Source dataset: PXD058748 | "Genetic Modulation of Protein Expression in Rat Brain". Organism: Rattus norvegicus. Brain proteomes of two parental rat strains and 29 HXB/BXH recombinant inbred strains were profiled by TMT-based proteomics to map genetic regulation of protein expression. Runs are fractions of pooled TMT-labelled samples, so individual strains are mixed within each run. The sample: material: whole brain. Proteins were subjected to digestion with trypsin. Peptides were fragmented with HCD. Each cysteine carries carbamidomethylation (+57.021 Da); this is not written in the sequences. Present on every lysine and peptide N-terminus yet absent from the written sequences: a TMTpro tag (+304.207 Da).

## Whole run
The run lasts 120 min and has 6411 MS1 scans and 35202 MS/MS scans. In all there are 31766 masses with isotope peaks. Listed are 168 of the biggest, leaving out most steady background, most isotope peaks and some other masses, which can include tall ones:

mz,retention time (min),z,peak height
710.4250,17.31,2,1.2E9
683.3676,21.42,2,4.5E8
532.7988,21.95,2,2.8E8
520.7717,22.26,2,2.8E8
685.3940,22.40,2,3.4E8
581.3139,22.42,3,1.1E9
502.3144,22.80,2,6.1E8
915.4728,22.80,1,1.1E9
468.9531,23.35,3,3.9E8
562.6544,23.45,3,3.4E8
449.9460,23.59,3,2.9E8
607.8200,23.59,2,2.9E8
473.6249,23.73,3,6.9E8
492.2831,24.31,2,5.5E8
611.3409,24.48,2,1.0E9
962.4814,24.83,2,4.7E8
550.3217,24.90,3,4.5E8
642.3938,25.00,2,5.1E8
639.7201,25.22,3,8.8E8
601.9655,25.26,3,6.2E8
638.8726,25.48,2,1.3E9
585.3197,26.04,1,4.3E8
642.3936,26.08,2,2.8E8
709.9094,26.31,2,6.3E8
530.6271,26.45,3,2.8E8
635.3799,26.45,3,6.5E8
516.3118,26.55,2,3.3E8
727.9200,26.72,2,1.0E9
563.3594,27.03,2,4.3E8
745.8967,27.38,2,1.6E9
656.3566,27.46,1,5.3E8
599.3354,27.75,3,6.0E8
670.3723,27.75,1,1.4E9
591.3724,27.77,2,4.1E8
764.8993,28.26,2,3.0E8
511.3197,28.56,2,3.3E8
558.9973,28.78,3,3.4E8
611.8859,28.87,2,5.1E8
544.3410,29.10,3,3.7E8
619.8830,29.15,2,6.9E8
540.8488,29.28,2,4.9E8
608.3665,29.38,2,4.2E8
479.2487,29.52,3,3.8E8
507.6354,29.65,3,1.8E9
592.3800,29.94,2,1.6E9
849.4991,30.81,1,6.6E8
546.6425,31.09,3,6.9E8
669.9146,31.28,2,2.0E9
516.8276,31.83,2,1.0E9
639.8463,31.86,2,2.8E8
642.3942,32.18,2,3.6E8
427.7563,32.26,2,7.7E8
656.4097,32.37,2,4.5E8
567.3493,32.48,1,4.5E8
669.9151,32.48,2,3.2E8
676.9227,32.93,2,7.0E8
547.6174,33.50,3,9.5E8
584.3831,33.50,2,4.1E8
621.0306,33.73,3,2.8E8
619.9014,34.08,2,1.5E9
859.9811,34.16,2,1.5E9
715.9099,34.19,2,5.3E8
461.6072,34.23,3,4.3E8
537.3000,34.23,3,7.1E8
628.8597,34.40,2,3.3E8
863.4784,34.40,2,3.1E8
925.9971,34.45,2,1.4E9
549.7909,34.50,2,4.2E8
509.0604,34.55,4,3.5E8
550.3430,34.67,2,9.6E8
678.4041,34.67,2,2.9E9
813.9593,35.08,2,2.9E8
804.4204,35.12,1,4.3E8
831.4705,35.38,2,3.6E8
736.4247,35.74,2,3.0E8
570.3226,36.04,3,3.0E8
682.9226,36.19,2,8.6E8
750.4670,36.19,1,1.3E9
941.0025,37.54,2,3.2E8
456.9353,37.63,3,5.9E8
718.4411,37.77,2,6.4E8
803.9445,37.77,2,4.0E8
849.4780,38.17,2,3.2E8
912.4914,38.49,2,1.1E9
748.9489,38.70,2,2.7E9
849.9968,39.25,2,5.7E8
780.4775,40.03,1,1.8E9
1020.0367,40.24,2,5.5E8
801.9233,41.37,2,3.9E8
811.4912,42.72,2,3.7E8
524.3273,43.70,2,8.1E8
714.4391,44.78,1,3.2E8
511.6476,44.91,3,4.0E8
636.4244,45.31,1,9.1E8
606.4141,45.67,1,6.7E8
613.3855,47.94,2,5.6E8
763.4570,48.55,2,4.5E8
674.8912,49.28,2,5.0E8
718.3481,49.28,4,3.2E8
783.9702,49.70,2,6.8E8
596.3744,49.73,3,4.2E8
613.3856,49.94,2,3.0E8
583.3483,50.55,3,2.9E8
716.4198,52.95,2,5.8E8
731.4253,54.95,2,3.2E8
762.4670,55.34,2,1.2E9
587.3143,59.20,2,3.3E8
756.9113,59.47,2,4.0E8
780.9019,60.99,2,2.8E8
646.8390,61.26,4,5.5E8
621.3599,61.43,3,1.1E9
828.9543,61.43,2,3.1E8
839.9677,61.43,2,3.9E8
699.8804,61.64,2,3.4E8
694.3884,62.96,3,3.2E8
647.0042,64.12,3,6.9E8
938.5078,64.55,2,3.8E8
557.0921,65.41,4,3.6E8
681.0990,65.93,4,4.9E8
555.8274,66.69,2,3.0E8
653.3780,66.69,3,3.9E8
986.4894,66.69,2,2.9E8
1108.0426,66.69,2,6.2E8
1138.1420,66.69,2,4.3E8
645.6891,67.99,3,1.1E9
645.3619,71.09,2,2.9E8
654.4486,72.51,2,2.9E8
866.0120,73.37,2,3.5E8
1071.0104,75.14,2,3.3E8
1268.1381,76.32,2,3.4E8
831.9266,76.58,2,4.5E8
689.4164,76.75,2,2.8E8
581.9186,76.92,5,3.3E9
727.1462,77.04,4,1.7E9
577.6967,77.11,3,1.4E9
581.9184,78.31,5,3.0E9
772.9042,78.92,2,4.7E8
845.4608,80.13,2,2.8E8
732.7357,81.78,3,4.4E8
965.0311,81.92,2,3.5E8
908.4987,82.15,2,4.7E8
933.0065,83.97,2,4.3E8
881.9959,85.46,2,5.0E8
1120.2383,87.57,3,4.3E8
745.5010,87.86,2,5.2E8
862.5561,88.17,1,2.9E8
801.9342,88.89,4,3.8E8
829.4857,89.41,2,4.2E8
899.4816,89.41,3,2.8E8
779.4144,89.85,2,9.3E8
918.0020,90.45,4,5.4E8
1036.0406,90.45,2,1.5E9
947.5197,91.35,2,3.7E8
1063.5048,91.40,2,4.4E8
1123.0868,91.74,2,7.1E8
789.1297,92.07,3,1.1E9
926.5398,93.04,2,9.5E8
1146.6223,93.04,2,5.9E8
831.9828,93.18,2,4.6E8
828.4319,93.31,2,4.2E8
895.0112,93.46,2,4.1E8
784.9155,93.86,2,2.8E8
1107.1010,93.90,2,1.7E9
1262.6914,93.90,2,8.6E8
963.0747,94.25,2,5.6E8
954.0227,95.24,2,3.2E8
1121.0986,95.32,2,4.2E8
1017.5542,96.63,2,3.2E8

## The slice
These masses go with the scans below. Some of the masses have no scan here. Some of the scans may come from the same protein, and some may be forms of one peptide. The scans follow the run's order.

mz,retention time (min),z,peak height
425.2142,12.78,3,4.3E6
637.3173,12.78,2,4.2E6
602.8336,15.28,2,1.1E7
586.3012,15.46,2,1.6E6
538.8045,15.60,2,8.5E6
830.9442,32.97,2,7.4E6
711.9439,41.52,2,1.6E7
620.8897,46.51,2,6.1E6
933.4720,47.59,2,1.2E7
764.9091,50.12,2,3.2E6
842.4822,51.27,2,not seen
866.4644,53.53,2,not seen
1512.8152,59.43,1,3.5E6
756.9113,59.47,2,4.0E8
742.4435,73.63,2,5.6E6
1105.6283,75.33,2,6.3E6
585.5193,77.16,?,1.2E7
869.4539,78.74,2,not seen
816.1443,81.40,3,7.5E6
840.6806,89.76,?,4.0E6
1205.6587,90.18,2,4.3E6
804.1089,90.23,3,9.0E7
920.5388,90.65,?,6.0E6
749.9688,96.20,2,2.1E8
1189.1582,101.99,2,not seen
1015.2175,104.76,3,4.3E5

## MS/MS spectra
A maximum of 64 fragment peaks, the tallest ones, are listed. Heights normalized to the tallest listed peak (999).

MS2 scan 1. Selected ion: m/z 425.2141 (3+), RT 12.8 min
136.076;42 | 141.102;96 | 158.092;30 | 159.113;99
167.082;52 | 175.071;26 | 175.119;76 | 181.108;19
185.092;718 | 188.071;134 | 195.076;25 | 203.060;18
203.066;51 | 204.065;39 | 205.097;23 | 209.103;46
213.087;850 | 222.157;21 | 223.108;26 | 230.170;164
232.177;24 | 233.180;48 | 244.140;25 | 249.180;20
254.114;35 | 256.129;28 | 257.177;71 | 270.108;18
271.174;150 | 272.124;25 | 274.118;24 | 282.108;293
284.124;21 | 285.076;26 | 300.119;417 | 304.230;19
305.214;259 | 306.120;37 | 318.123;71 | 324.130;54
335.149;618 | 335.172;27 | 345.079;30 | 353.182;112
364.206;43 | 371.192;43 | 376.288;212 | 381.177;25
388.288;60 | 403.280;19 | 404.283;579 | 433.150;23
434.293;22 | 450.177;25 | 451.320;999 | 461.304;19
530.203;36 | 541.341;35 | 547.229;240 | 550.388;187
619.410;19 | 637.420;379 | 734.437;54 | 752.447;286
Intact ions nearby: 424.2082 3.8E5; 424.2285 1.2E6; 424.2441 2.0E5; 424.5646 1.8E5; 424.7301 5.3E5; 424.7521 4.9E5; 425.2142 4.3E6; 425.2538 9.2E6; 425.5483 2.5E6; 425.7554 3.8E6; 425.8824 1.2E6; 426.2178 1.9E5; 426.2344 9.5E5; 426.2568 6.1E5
Proposed sequence: VHADPDCR
P(correct): 99%
Protein: PH and SEC7 domain-containing protein 1 (Psd, Q9ESQ7)
Ion assignments:
* 158.092 = y1-NH3
* 175.119 = y1
* 271.174 = b2++
* 274.118 = y4++
* 284.124 = internal-ADP
* 305.214 = intact tag
* 318.123 = y2-NH3
* 324.130 = internal-HAD
* 335.149 = y2
* 364.206 = b4++
* 376.288 = a1
* 404.283 = b1
* 433.150 = y3-NH3
* 450.177 = y3
* 530.203 = y4-NH3
* 541.341 = b2
* 547.229 = y4

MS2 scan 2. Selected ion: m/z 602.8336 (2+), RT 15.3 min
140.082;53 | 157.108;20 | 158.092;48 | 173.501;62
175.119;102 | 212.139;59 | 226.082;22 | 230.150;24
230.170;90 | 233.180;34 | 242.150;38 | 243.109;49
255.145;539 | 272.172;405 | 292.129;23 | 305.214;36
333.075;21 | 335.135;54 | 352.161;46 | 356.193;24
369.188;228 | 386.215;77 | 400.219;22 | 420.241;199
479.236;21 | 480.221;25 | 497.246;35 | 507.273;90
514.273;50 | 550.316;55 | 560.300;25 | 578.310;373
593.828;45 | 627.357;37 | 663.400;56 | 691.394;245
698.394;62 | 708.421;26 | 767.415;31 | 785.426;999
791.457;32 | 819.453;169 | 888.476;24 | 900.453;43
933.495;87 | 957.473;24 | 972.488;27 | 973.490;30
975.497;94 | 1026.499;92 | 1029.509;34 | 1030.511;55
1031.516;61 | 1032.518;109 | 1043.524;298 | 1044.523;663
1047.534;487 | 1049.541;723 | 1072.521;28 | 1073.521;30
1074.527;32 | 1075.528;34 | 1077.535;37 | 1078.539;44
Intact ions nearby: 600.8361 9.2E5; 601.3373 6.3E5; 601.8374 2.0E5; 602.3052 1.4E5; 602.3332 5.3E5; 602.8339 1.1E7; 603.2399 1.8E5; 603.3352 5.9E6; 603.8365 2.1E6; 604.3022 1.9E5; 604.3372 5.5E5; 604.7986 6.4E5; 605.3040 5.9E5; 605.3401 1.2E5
Proposed sequence: DSAIQNPR
P(correct): 99%
Protein: GPI inositol-deacylase (Pgap1, Q765A7)
Ion assignments:
* 157.108 = y1-H2O
* 158.092 = y1-NH3
* 175.119 = y1
* 242.150 = internal-IQ
* 243.109 = internal-QN
* 255.145 = y2-NH3
* 272.172 = y2
* 305.214 = intact tag
* 356.193 = internal-IQN
* 369.188 = y3-NH3
* 386.215 = y3
* 400.219 = internal-SAIQ
* 420.241 = b1
* 497.246 = y4-NH3
* 507.273 = b2
* 514.273 = y4
* 550.316 = a3
* 560.300 = b3-H2O
* 578.310 = b3
* 593.828 = precursor-H2O++
* 627.357 = y5
* 663.400 = a4
* 691.394 = b4
* 698.394 = y6
* 767.415 = y7-H2O
* 785.426 = y7
* 791.457 = a5
* 819.453 = b5
* 933.495 = b6

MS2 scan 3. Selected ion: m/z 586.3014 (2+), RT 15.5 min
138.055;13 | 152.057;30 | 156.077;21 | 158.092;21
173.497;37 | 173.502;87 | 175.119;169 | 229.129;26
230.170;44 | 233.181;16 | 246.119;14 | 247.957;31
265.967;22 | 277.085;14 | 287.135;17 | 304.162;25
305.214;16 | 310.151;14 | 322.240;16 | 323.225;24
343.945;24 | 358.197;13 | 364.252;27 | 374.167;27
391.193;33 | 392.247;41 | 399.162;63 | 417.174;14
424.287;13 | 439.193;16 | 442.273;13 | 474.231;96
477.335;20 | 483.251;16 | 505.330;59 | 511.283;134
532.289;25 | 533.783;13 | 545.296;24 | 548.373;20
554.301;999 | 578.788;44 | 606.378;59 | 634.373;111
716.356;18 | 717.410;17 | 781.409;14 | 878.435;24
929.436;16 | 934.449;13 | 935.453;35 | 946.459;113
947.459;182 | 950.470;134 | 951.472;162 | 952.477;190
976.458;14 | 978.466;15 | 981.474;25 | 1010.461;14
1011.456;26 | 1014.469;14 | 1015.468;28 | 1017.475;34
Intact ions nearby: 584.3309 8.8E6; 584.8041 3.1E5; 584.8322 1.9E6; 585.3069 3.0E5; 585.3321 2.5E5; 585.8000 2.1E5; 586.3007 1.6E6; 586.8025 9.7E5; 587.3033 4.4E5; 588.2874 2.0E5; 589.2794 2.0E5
Proposed sequence: SLEM(ox)SER
P(correct): 99%
Protein: cAMP-dependent protein kinase type II-alpha regulatory subunit (Prkar2a, P12368)
Ion assignments:
* 158.092 = y1-NH3
* 175.119 = y1
* 287.135 = y2-NH3
* 304.162 = y2
* 305.214 = intact tag
* 364.252 = a1
* 374.167 = y3-NH3
* 391.193 = y3
* 392.247 = b1
* 474.231 = y4-CH4SO
* 477.335 = a2
* 505.330 = b2
* 554.301 = precursor-CH4SO++
* 606.378 = a3
* 634.373 = b3
* 716.356 = y6-CH4SO
* 717.410 = b4-CH4SO
* 781.409 = b4

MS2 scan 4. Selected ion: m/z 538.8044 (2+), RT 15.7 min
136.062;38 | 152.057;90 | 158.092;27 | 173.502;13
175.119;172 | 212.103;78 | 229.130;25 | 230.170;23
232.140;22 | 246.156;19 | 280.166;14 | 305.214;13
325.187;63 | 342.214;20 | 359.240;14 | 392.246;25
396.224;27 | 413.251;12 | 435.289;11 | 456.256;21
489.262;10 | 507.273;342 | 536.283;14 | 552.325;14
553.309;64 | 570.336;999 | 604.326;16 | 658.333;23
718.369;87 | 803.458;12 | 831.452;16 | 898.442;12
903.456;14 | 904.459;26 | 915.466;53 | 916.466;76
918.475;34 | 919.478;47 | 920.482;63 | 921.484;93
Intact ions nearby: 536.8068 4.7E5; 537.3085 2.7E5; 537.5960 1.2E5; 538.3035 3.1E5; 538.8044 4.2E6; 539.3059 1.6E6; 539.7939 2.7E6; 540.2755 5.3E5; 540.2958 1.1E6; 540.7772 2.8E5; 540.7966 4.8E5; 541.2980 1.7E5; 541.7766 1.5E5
Proposed sequence: SDPNLAR
P(correct): 99%
Protein: Regulating synaptic membrane exocytosis protein 1 (Rims1, Q9JIR4) (or a close relative)
Ion assignments:
* 158.092 = y1-NH3
* 175.119 = y1
* 212.103 = internal-PN
* 229.130 = y2-NH3
* 246.156 = y2
* 305.214 = intact tag
* 325.187 = internal-PNL
* 342.214 = y3-NH3
* 359.240 = y3
* 392.246 = b1
* 396.224 = internal-PNLA
* 456.256 = y4-NH3
* 489.262 = b2-H2O
* 507.273 = b2
* 553.309 = y5-NH3
* 570.336 = y5
* 604.326 = b3
* 718.369 = b4
* 803.458 = a5
* 831.452 = b5

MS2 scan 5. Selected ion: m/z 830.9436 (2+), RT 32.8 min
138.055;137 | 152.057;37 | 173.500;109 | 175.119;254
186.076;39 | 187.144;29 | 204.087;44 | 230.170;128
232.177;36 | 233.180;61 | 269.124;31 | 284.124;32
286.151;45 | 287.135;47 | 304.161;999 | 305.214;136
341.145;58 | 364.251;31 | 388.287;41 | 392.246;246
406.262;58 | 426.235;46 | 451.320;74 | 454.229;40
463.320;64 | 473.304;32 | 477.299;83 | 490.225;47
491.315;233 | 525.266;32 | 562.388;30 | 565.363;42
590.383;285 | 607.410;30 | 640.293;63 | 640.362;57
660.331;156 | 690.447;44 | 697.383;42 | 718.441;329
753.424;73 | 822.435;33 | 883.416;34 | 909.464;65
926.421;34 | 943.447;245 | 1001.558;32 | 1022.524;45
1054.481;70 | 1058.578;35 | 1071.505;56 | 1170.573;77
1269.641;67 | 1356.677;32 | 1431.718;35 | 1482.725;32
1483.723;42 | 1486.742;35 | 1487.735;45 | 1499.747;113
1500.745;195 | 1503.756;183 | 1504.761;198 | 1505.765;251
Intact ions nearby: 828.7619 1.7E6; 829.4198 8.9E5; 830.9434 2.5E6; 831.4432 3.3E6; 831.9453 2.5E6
Proposed sequence: SVVQPGEGIADER
P(correct): 99%
Protein: Regulating synaptic membrane exocytosis protein 1 (Rims1, Q9JIR4)
Ion assignments:
* 175.119 = y1
* 284.124 = internal-PGE
* 286.151 = y2-H2O
* 287.135 = y2-NH3
* 304.161 = y2
* 305.214 = intact tag
* 341.145 = internal-PGEG
* 364.251 = a1
* 392.246 = b1
* 454.229 = internal-PGEGI
* 463.320 = a2
* 473.304 = b2-H2O
* 490.225 = y4
* 491.315 = b2
* 525.266 = internal-PGEGIA
* 562.388 = a3
* 590.383 = b3
* 660.331 = y6
* 690.447 = a4
* 718.441 = b4
* 822.435 = precursor-NH3++
* 926.421 = y9-NH3
* 943.447 = y9
* 1001.558 = b7
* 1054.481 = y10-NH3
* 1058.578 = b8
* 1071.505 = y10
* 1170.573 = y11
* 1269.641 = y12

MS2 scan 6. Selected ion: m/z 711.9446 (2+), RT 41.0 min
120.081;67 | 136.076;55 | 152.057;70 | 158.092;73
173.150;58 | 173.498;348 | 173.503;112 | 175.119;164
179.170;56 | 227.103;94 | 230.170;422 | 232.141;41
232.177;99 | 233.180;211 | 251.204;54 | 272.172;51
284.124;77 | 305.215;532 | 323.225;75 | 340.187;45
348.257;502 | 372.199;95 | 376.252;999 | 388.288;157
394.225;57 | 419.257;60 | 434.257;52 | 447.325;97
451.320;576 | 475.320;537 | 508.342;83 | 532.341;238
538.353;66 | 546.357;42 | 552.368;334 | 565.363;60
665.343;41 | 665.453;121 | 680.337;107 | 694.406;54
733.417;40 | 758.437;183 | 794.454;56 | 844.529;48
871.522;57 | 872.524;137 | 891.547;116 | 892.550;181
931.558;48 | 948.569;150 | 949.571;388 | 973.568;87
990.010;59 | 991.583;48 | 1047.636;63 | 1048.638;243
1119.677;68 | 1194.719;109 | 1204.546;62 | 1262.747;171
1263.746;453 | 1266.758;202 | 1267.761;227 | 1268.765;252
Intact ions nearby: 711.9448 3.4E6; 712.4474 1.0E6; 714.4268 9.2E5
Proposed sequence: AVGPEITK
P(correct): 99%
Protein: Protein phosphatase 2 scaffold subunit A alpha (Ppp2r1a, A0ABK0M661)
Ion assignments:
* 284.124 = internal-GPE
* 305.215 = intact tag
* 340.187 = internal-PEI
* 348.257 = a1
* 376.252 = b1
* 447.325 = a2
* 451.320 = y1
* 475.320 = b2
* 532.341 = b3
* 552.368 = y2
* 665.453 = y3
* 758.437 = b5
* 871.522 = b6
* 891.547 = y5
* 948.569 = y6
* 1047.636 = y7

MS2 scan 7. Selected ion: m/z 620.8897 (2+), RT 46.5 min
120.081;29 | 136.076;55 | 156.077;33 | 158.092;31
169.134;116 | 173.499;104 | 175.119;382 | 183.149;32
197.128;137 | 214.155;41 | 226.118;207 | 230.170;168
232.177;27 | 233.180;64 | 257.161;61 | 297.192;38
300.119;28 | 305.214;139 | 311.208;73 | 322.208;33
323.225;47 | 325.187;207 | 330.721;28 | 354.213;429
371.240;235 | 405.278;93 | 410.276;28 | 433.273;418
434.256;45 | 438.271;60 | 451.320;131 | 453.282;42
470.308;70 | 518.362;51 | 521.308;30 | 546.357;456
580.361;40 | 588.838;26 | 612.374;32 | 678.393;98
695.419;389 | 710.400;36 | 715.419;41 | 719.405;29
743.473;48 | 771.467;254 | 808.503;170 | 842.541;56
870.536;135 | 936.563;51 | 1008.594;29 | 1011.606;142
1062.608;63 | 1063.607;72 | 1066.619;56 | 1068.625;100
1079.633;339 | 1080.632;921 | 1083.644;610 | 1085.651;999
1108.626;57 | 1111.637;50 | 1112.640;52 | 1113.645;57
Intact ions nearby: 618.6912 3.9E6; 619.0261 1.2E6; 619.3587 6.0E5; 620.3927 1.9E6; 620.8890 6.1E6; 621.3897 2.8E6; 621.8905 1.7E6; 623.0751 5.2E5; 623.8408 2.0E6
Proposed sequence: QLPQVPVR
P(correct): 99%
Protein: Regulating synaptic membrane exocytosis protein 1 (Rims1, Q9JIR4)
Ion assignments:
* 158.092 = y1-NH3
* 175.119 = y1
* 257.161 = y2-NH3
* 305.214 = intact tag
* 325.187 = internal-PQV
* 354.213 = y3-NH3
* 371.240 = y3
* 405.278 = a1
* 433.273 = b1
* 438.271 = internal-LPQV
* 453.282 = y4-NH3
* 470.308 = y4
* 518.362 = a2
* 521.308 = internal-PQVPV
* 546.357 = b2
* 612.374 = precursor-NH3++
* 678.393 = y6-NH3
* 695.419 = y6
* 743.473 = a4
* 771.467 = b4
* 808.503 = y7
* 842.541 = a5
* 870.536 = b5

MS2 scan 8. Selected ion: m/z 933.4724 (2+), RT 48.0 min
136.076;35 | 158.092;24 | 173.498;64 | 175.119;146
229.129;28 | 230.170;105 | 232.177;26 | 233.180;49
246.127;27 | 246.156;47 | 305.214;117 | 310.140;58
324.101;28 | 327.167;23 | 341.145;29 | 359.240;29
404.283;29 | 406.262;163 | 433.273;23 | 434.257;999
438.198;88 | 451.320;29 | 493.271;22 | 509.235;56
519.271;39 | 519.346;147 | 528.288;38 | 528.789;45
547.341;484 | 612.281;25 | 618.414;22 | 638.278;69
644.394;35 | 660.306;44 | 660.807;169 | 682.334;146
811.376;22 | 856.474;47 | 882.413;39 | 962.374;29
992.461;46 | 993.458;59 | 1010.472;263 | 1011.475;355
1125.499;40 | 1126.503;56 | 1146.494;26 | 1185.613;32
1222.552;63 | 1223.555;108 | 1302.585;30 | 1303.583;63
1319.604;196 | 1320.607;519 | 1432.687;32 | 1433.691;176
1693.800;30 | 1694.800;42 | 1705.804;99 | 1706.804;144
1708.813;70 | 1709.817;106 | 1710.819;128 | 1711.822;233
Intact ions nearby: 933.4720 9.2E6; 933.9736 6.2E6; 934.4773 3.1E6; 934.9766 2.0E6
Proposed sequence: ELPPDQAEYCIAR
P(correct): 99%
Protein: Alpha-actinin-4 (Actn4, Q9QXQ0) (or a close relative)
Ion assignments:
* 136.076 = immonium Y
* 158.092 = y1-NH3
* 175.119 = y1
* 229.129 = y2-NH3
* 246.156 = y2
* 305.214 = intact tag
* 310.140 = internal-PPD
* 324.101 = internal-YC
* 341.145 = internal-PDQ
* 359.240 = y3
* 406.262 = a1
* 434.257 = b1
* 438.198 = internal-PPDQ
* 509.235 = internal-PPDQA
* 519.271 = y4
* 519.346 = a2
* 547.341 = b2
* 638.278 = internal-PPDQAE
* 644.394 = b3
* 660.306 = y11++
* 682.334 = y5
* 811.376 = y6
* 856.474 = b5
* 882.413 = y7
* 992.461 = y8-H2O
* 1010.472 = y8
* 1125.499 = y9
* 1222.552 = y10
* 1302.585 = y11-NH3
* 1319.604 = y11
* 1432.687 = y12

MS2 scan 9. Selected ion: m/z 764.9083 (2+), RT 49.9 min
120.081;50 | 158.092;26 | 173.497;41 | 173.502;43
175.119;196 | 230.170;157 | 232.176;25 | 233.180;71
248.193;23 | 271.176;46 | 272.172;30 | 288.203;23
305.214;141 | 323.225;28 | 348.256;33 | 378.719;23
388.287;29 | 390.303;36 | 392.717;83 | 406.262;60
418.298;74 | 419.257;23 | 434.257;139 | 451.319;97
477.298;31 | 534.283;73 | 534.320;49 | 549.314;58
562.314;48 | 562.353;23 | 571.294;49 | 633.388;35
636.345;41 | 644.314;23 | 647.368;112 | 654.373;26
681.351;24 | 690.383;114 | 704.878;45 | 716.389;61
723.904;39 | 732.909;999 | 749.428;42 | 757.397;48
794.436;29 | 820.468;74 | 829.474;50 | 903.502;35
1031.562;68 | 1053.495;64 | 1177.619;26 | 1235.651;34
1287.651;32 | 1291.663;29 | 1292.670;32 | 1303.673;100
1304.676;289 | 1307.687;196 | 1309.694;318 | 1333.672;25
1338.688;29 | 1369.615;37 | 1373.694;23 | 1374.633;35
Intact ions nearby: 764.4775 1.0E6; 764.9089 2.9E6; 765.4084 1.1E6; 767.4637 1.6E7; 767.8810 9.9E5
Proposed sequence: EQM(ox)AISGGFIR
P(correct): 99%
Protein: Synaptosomal-associated protein 25 (Snap25, P60881)
Ion assignments:
* 120.081 = immonium F
* 158.092 = y1-NH3
* 175.119 = y1
* 271.176 = y2-NH3
* 288.203 = y2
* 305.214 = intact tag
* 406.262 = a1
* 434.257 = b1
* 534.320 = a2
* 549.314 = y5
* 562.314 = b2
* 636.345 = y6
* 681.351 = a3
* 716.389 = b4-CH4SO
* 732.909 = precursor-CH4SO++
* 749.428 = y7
* 820.468 = y8
* 829.474 = b5-CH4SO
* 903.502 = y9-CH4SO
* 1031.562 = y10-CH4SO
* 1177.619 = b9-CH4SO

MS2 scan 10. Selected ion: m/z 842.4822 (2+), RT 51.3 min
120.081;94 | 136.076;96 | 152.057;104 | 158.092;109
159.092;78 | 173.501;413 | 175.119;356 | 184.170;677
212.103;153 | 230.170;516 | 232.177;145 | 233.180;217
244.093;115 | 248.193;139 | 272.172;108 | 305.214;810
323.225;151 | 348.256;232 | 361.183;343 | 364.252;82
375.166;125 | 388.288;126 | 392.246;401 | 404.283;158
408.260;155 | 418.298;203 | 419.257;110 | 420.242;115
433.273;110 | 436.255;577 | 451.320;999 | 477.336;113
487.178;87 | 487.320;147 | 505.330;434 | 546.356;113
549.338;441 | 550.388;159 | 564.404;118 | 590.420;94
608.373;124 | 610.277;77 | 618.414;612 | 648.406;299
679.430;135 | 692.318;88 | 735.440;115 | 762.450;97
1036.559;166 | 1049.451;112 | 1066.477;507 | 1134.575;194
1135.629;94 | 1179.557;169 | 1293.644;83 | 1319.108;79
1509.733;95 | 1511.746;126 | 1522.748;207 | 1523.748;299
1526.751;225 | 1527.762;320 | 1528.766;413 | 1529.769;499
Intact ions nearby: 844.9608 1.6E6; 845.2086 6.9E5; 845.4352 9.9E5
Proposed sequence: MLVNENEVK
P(correct): 99%
Protein: Disheveled-associated activator of morphogenesis 1 (Daam1, A0A8I6GM04)
Ion assignments:
* 305.214 = intact tag
* 408.260 = a1
* 436.255 = b1
* 451.320 = y1
* 487.178 = internal-NENE
* 549.338 = b2
* 550.388 = y2
* 648.406 = b3
* 679.430 = y3
* 762.450 = b4
* 1036.559 = y6
* 1134.575 = b7
* 1135.629 = y7

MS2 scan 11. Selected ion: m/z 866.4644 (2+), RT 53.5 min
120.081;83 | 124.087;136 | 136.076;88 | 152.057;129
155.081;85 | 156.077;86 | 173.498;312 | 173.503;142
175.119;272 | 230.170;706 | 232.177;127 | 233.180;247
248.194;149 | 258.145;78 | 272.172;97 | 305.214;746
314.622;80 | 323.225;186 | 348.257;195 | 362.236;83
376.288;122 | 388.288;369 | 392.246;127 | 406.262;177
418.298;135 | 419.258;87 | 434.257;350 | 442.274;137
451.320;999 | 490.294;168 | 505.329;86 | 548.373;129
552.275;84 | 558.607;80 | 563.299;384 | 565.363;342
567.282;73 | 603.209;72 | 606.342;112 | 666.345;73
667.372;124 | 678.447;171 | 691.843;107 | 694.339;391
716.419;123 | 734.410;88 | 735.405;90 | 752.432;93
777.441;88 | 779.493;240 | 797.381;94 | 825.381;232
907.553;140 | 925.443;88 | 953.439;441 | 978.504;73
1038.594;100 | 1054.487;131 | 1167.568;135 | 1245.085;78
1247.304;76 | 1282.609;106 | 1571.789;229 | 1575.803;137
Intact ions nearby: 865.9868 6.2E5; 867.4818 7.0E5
Proposed sequence: EEMMQTLNK
P(correct): 99%
Protein: Disheveled-associated activator of morphogenesis 1 (Daam1, A0A8I6GM04)
Ion assignments:
* 305.214 = intact tag
* 406.262 = a1
* 434.257 = b1
* 451.320 = y1
* 563.299 = b2
* 565.363 = y2
* 666.345 = a3
* 678.447 = y3
* 694.339 = b3
* 779.493 = y4
* 797.381 = a4
* 825.381 = b4
* 907.553 = y5
* 925.443 = a5
* 953.439 = b5
* 1038.594 = y6
* 1054.487 = b6
* 1167.568 = b7

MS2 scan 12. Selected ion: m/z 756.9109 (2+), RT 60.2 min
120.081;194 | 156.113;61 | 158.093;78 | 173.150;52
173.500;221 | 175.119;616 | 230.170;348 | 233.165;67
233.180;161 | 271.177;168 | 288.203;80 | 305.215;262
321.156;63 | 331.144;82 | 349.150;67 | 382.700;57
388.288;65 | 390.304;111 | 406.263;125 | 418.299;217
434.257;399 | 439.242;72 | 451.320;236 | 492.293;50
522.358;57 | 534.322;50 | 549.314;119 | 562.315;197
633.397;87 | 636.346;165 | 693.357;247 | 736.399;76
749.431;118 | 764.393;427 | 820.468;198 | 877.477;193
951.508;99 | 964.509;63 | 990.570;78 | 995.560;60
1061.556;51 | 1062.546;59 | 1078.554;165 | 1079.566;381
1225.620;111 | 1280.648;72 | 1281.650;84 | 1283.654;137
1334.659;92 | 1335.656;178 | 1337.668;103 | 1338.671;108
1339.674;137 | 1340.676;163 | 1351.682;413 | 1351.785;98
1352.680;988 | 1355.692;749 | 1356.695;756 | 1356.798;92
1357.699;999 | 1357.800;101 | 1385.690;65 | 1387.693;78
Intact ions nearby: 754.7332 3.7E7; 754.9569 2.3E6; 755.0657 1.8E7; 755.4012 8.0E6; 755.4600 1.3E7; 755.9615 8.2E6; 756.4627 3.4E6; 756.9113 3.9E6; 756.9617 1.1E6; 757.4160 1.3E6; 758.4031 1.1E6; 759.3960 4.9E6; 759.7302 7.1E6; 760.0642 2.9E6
Compared with scan 9, this peptide measures about 15.99 Da lighter. Recurring here: scan 9's b1, b2, y1, y2, y5, y6, y7 and y8.
Proposed sequence: EQMAISGGFIR
P(correct): 99%
Protein: Synaptosomal-associated protein 25 (Snap25, P60881)
Ion assignments:
* 120.081 = immonium F
* 158.093 = y1-NH3
* 175.119 = y1
* 271.177 = y2-NH3
* 288.203 = y2
* 305.215 = intact tag
* 331.144 = internal-QMA
* 349.150 = internal-SGGF
* 406.263 = a1
* 434.257 = b1
* 492.293 = y4
* 534.322 = a2
* 549.314 = y5
* 562.315 = b2
* 636.346 = y6
* 693.357 = b3
* 736.399 = a4
* 749.431 = y7
* 764.393 = b4
* 820.468 = y8
* 877.477 = b5
* 951.508 = y9
* 964.509 = b6
* 1061.556 = y10-H2O
* 1062.546 = y10-NH3
* 1078.554 = b8
* 1079.566 = y10
* 1225.620 = b9

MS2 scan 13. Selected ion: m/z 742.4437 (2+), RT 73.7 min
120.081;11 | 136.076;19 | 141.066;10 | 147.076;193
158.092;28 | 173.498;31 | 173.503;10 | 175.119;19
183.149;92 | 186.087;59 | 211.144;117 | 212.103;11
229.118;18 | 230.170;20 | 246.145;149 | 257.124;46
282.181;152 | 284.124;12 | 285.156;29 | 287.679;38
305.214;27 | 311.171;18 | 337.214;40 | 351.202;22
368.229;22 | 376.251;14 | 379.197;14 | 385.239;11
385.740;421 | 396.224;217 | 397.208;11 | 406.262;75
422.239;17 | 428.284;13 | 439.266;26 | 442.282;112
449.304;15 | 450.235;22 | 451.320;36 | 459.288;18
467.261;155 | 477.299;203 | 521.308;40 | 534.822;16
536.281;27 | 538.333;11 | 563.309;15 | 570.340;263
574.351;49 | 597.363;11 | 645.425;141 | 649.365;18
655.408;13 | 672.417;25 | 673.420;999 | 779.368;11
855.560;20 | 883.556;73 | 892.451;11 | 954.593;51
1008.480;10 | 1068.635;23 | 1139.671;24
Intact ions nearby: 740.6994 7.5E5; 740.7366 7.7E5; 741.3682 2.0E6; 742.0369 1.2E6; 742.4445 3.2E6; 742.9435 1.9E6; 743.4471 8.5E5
Proposed sequence: TAPVPLANAVVQ
P(correct): 99%
Protein: MYG1 exonuclease (Myg1, Q641W2)
Ion assignments:
* 147.076 = y1
* 158.092 = internal-AN-CO
* 183.149 = internal-PL-CO
* 186.087 = internal-AN
* 211.144 = internal-PL
* 229.118 = y2-NH3
* 246.145 = y2
* 257.124 = internal-ANA
* 282.181 = internal-PLA
* 285.156 = internal-NAV
* 305.214 = intact tag
* 396.224 = internal-PLAN
* 406.262 = b1
* 449.304 = a2
* 459.288 = b2-H2O
* 467.261 = internal-PLANA
* 477.299 = b2
* 574.351 = b3
* 645.425 = a4
* 655.408 = b4-H2O
* 673.420 = b4
* 855.560 = a6
* 883.556 = b6
* 954.593 = b7
* 1068.635 = b8
* 1139.671 = b9

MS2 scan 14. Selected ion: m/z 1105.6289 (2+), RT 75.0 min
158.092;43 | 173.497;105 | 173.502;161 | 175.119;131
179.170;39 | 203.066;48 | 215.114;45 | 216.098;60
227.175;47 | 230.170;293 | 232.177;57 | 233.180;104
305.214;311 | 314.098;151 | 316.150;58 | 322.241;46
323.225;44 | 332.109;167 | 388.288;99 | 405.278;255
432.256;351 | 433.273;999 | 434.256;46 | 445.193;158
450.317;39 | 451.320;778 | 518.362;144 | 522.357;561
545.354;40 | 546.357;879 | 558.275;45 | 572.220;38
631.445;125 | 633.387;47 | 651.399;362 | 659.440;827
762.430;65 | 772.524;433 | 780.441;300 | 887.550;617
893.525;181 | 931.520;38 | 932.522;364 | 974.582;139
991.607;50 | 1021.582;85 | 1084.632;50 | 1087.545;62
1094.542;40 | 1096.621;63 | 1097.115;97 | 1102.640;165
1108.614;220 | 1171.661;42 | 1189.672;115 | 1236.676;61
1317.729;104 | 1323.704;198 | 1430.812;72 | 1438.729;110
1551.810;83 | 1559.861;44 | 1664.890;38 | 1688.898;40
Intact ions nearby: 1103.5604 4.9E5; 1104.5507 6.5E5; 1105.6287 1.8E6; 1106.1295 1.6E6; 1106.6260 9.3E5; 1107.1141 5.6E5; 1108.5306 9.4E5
Proposed sequence: QLLLDSQSQLEEAK
P(correct): 99%
Protein: Ribosome-binding protein 1 (Rrbp1, F1M853)
Ion assignments:
* 203.066 = internal-DS
* 216.098 = internal-SQ
* 227.175 = internal-LL
* 305.214 = intact tag
* 316.150 = internal-LDS
* 405.278 = a1
* 433.273 = b1
* 451.320 = y1
* 518.362 = a2
* 522.357 = y2
* 546.357 = b2
* 631.445 = a3
* 633.387 = y3-H2O
* 651.399 = y3
* 659.440 = b3
* 762.430 = y4-H2O
* 772.524 = b4
* 780.441 = y4
* 887.550 = b5
* 893.525 = y5
* 974.582 = b6
* 1021.582 = y6
* 1084.632 = b7-H2O
* 1096.621 = precursor-H2O++
* 1097.115 = precursor-NH3++
* 1102.640 = b7
* 1108.614 = y7
* 1171.661 = b8-H2O
* 1189.672 = b8
* 1236.676 = y8
* 1317.729 = b9
* 1323.704 = y9
* 1430.812 = b10
* 1438.729 = y10
* 1551.810 = y11
* 1559.861 = b11
* 1664.890 = y12
* 1688.898 = b12

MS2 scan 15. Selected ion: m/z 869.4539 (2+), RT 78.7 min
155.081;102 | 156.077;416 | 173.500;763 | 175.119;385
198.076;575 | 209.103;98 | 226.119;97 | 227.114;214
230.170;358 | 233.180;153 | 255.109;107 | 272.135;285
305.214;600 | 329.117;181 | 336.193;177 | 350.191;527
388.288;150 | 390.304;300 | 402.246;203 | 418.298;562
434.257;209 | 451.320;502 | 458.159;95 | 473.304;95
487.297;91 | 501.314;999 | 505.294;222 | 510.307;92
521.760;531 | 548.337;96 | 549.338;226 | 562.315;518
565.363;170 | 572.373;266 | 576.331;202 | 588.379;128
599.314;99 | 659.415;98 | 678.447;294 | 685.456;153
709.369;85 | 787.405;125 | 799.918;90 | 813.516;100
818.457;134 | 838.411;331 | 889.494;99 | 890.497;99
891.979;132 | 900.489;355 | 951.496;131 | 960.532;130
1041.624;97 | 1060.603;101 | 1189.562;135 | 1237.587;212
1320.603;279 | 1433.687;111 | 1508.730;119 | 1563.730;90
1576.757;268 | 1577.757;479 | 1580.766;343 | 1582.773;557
Proposed sequence: LMCELGNDVINR
P(correct): 99%
Protein: Arf-GAP with coiled-coil, ANK repeat and PH domain-containing protein 2 (Acap2, Q5FVC7)
Ion assignments:
* 175.119 = y1
* 272.135 = y2-NH3
* 305.214 = intact tag
* 390.304 = a1
* 402.246 = y3
* 418.298 = b1
* 501.314 = y4
* 549.338 = b2
* 599.314 = y5-NH3
* 709.369 = b3
* 787.405 = y7
* 838.411 = b4
* 900.489 = y8
* 951.496 = b5
* 1189.562 = y10
* 1237.587 = b8
* 1320.603 = y11

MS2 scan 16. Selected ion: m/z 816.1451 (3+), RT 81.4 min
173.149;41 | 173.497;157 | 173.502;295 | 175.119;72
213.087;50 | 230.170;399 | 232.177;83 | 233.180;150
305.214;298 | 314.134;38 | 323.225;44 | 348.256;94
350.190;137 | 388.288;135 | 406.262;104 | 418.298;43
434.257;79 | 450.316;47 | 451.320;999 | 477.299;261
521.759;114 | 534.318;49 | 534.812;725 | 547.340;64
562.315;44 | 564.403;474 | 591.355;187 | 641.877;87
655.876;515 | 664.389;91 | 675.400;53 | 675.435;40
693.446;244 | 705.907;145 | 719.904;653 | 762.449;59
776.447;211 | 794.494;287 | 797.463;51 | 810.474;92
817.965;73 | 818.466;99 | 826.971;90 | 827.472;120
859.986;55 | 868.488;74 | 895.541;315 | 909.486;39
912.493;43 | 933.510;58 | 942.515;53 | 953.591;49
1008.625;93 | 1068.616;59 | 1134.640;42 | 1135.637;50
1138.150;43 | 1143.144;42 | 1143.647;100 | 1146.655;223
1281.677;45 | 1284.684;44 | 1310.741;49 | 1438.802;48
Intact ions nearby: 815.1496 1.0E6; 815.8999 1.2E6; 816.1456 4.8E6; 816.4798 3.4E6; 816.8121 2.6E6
Proposed sequence: TKDDLEQLTTEIK
P(correct): 99%
Protein: Syntaxin-3 (Stx3, Q08849)
Ion assignments:
* 305.214 = intact tag
* 406.262 = b1
* 451.320 = y1
* 477.299 = b3++
* 534.812 = b4++
* 564.403 = y2
* 591.355 = b5++
* 655.876 = b6++
* 675.435 = y3-H2O
* 693.446 = y3
* 719.904 = b7++
* 776.447 = b8++
* 794.494 = y4
* 810.474 = precursor-NH3+++
* 817.965 = b9-H2O++
* 818.466 = b9-H2O++ iso1
* 826.971 = b9++
* 827.472 = b9++ iso1
* 868.488 = b10-H2O++
* 895.541 = y5
* 933.510 = b11-NH3++
* 953.591 = b3
* 1008.625 = y6
* 1068.616 = b4
* 1310.741 = b6
* 1438.802 = b7

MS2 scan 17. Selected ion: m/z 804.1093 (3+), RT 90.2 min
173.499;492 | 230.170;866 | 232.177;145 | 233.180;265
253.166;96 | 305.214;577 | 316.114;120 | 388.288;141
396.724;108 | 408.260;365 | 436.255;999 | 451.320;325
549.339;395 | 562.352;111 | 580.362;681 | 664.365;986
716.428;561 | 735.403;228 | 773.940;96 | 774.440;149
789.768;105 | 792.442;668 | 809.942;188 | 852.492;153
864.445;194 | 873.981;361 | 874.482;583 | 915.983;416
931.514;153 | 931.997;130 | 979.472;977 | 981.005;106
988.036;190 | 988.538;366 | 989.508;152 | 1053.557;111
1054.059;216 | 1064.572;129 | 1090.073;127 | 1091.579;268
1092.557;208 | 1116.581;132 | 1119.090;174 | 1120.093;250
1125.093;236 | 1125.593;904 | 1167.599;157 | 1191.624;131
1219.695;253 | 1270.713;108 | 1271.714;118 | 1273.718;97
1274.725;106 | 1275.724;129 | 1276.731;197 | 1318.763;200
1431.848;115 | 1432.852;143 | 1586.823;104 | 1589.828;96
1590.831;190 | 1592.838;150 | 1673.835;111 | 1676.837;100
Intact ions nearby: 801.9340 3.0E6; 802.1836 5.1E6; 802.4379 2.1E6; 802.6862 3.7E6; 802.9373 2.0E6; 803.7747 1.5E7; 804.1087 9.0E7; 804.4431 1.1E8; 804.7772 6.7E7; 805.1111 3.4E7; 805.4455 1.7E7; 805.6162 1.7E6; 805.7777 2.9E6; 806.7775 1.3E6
Proposed sequence: MLDAEDIVGTLRPDEK
P(correct): 99%
Protein: a variant or close relative of Alpha-actinin-4 (Actn4, Q9QXQ0)
Ion assignments:
* 305.214 = intact tag
* 316.114 = internal-DAE
* 396.724 = y4++
* 408.260 = a1
* 436.255 = b1
* 451.320 = y1
* 549.339 = b2
* 562.352 = y2-H2O
* 580.362 = y2
* 664.365 = b3
* 716.428 = y10++
* 735.403 = b4
* 773.940 = y11++
* 774.440 = y11++ iso1
* 792.442 = y4
* 809.942 = b12++
* 864.445 = b5
* 873.981 = y13++
* 874.482 = y13++ iso1
* 915.983 = b14++
* 931.514 = y5-NH3
* 979.472 = b6
* 988.036 = y15++
* 988.538 = y15++ iso1
* 1092.557 = b7
* 1191.624 = b8
* 1219.695 = y8
* 1318.763 = y9
* 1431.848 = y10
* 1432.852 = y10 iso1

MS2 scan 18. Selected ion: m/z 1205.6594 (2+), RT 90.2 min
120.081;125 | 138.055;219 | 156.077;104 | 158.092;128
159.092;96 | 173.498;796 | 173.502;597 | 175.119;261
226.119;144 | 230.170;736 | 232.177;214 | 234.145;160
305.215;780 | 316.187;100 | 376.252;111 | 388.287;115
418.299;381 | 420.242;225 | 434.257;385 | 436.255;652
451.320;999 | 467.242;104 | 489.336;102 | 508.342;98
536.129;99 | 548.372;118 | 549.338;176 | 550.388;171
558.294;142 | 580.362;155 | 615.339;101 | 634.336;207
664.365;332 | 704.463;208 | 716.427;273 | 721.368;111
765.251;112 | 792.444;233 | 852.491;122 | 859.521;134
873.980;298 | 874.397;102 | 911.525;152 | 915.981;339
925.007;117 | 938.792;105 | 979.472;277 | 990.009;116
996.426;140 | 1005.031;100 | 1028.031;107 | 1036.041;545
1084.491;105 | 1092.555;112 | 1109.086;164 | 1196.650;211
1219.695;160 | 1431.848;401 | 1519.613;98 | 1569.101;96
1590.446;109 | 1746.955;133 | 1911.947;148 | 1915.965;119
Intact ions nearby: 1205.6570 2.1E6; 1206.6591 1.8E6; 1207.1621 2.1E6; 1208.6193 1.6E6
Same neutral mass as scan 17, in a different charge state and at about the same time. The peaks in common include scan 17's b14++, y1, y2, y4, y8, y10, y10++ and y13++.
Proposed sequence: MLDAEDIVGTLRPDEK
P(correct): 99%
Protein: a variant or close relative of Alpha-actinin-4 (Actn4, Q9QXQ0)
Ion assignments:
* 305.215 = intact tag
* 436.255 = b1
* 451.320 = y1
* 549.338 = b2
* 580.362 = y2
* 664.365 = b3
* 716.427 = y10++
* 792.444 = y4
* 873.980 = y13++
* 915.981 = b14++
* 979.472 = b6
* 1092.555 = b7
* 1196.650 = precursor-H2O++
* 1219.695 = y8
* 1431.848 = y10
* 1746.955 = y13

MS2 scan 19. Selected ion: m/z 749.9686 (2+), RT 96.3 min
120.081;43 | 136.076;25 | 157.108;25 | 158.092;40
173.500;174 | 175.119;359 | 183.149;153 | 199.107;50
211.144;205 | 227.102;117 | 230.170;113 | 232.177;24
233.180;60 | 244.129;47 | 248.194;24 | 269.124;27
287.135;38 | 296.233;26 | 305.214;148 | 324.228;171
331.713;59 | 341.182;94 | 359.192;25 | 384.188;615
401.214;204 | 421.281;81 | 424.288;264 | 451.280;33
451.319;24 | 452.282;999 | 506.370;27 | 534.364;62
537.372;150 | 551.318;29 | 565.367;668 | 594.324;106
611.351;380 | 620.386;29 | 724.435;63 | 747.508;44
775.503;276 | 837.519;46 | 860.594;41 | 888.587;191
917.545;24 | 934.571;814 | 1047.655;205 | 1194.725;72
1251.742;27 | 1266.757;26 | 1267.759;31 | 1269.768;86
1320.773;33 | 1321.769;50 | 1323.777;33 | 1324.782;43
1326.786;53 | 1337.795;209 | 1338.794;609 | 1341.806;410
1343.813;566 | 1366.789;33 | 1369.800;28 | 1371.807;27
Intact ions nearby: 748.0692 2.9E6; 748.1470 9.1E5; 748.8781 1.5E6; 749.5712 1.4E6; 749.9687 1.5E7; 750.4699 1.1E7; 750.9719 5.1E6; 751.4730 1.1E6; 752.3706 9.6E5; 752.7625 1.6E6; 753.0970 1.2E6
Proposed sequence: FIPLIPIPER
P(correct): 99%
Protein: Contactin-1 (Cntn1, Q63198)
Ion assignments:
* 120.081 = immonium F
* 157.108 = y1-H2O
* 158.092 = y1-NH3
* 175.119 = y1
* 183.149 = internal-IP-CO
* 199.107 = internal-PE-CO
* 211.144 = internal-IP
* 227.102 = internal-PE
* 287.135 = y2-NH3
* 305.214 = intact tag
* 324.228 = internal-IPL
* 384.188 = y3-NH3
* 401.214 = y3
* 421.281 = internal-PLIP
* 424.288 = a1
* 452.282 = b1
* 534.364 = internal-PLIPI
* 537.372 = a2
* 565.367 = b2
* 594.324 = y5-NH3
* 611.351 = y5
* 724.435 = y6
* 747.508 = a4
* 775.503 = b4
* 837.519 = y7
* 860.594 = a5
* 888.587 = b5
* 917.545 = y8-NH3
* 934.571 = y8
* 1047.655 = y9

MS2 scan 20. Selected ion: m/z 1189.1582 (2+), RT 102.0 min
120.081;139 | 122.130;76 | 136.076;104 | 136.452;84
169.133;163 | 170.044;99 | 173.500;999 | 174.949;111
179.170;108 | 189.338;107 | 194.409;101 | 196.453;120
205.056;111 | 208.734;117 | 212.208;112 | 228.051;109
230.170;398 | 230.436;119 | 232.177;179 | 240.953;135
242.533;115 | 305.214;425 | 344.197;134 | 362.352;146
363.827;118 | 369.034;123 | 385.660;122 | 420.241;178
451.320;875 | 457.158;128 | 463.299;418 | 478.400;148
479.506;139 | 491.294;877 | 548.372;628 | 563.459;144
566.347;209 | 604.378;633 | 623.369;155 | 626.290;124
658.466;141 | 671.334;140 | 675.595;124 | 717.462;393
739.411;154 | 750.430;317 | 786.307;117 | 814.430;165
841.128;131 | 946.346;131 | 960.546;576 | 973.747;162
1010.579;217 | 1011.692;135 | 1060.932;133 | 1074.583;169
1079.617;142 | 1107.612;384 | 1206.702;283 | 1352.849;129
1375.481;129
Proposed sequence: WLLNEFPVFITM(ox)DK
P(correct): 99%
Protein: Contactin-1 (Cntn1, Q63198)
Ion assignments:
* 120.081 = immonium F
* 305.214 = intact tag
* 344.197 = internal-FPV
* 451.320 = y1
* 463.299 = a1
* 491.294 = b1
* 566.347 = y2
* 604.378 = b2
* 717.462 = b3
* 750.430 = y4-CH4SO
* 814.430 = y4
* 960.546 = b5
* 1010.579 = y6-CH4SO
* 1074.583 = y6
* 1079.617 = a6
* 1107.612 = b6
* 1206.702 = y8-CH4SO

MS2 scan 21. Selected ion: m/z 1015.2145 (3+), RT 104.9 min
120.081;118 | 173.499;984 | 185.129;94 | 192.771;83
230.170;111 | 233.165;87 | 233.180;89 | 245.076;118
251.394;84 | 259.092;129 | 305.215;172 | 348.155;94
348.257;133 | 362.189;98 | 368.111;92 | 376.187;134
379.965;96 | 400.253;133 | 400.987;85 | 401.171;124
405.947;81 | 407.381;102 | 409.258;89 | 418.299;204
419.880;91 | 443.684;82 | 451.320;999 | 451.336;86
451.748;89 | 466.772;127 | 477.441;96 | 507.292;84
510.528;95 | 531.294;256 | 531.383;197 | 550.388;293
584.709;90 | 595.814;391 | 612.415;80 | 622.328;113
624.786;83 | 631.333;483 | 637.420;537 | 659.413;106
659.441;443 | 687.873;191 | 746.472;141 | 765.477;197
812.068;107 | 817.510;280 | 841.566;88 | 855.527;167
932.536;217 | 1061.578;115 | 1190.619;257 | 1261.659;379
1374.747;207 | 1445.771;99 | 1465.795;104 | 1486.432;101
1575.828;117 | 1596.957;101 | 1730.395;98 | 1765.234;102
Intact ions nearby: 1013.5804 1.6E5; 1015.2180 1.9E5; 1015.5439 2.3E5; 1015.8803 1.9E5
Proposed sequence: LLQSADEEAIAEFLDESLQSVK
P(correct): 99%
Protein: RCG37077, isoform CRA_b (Mtrf1, A6HTZ0)
Ion assignments:
* 120.081 = immonium F
* 185.129 = internal-AI
* 245.076 = internal-DE
* 259.092 = internal-EE
* 305.215 = intact tag
* 348.155 = internal-AEF
* 376.187 = internal-FLD
* 418.299 = b1
* 451.320 = y1
* 531.383 = b2
* 550.388 = y2
* 637.420 = y3
* 659.441 = b3
* 746.472 = b4
* 765.477 = y4
* 817.510 = b5
* 932.536 = b6
* 1061.578 = b7
* 1190.619 = b8
* 1261.659 = b9
* 1374.747 = b10
* 1445.771 = b11

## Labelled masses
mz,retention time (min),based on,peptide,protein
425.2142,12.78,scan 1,VHADPDCR,Psd
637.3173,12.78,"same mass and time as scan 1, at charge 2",VHADPDCR,Psd
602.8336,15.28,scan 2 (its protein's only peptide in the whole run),DSAIQNPR,Pgap1 (rests on one peptide)
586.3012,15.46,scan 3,SLEM(ox)SER,Prkar2a
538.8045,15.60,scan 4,SDPNLAR,Rims1 (or a close relative)
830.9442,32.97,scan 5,SVVQPGEGIADER,Rims1
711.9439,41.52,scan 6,AVGPEITK,Ppp2r1a
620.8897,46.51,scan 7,QLPQVPVR,Rims1
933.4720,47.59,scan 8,ELPPDQAEYCIAR,Actn4 (or a close relative)
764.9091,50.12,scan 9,EQM(ox)AISGGFIR,Snap25
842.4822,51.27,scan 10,MLVNENEVK,Daam1
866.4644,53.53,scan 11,EEMMQTLNK,Daam1
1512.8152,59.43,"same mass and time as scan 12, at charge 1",EQMAISGGFIR,Snap25
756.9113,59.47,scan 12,EQMAISGGFIR,Snap25
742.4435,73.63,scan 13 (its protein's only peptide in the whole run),TAPVPLANAVVQ,Myg1 (rests on one peptide)
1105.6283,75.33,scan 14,QLLLDSQSQLEEAK,Rrbp1
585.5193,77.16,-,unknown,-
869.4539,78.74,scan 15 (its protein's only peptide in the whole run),LMCELGNDVINR,Acap2 (rests on one peptide)
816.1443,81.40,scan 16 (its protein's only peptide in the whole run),TKDDLEQLTTEIK,Stx3 (rests on one peptide)
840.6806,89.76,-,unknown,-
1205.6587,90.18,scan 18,MLDAEDIVGTLRPDEK,a variant or close relative of Actn4
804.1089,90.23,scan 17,MLDAEDIVGTLRPDEK,a variant or close relative of Actn4
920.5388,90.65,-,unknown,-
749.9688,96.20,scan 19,FIPLIPIPER,Cntn1
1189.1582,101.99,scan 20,WLLNEFPVFITM(ox)DK,Cntn1
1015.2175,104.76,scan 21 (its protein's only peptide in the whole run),LLQSADEEAIAEFLDESLQSVK,Mtrf1 (rests on one peptide)

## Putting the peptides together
- Scans 4, 5 and 7: 3 peptides of Regulating synaptic membrane exocytosis protein 1 (Rims1, Q9JIR4). These scans cover residues 318-330, 379-385 and 1193-1200 of its 1615 residues. 1 of the peptides could also come from a close relative.
- Scans 8, 17 and 18: 2 peptides of Alpha-actinin-4 (Actn4, Q9QXQ0) or of its close relatives.
- Scans 10 and 11: 2 peptides of Disheveled-associated activator of morphogenesis 1 (Daam1, A0A8I6GM04). These scans cover residues 438-446 and 481-489 of its 1078 residues.
- Scans 19 and 20: 2 peptides of Contactin-1 (Cntn1, Q63198). These scans cover residues 172-185 and 226-235 of its 1021 residues.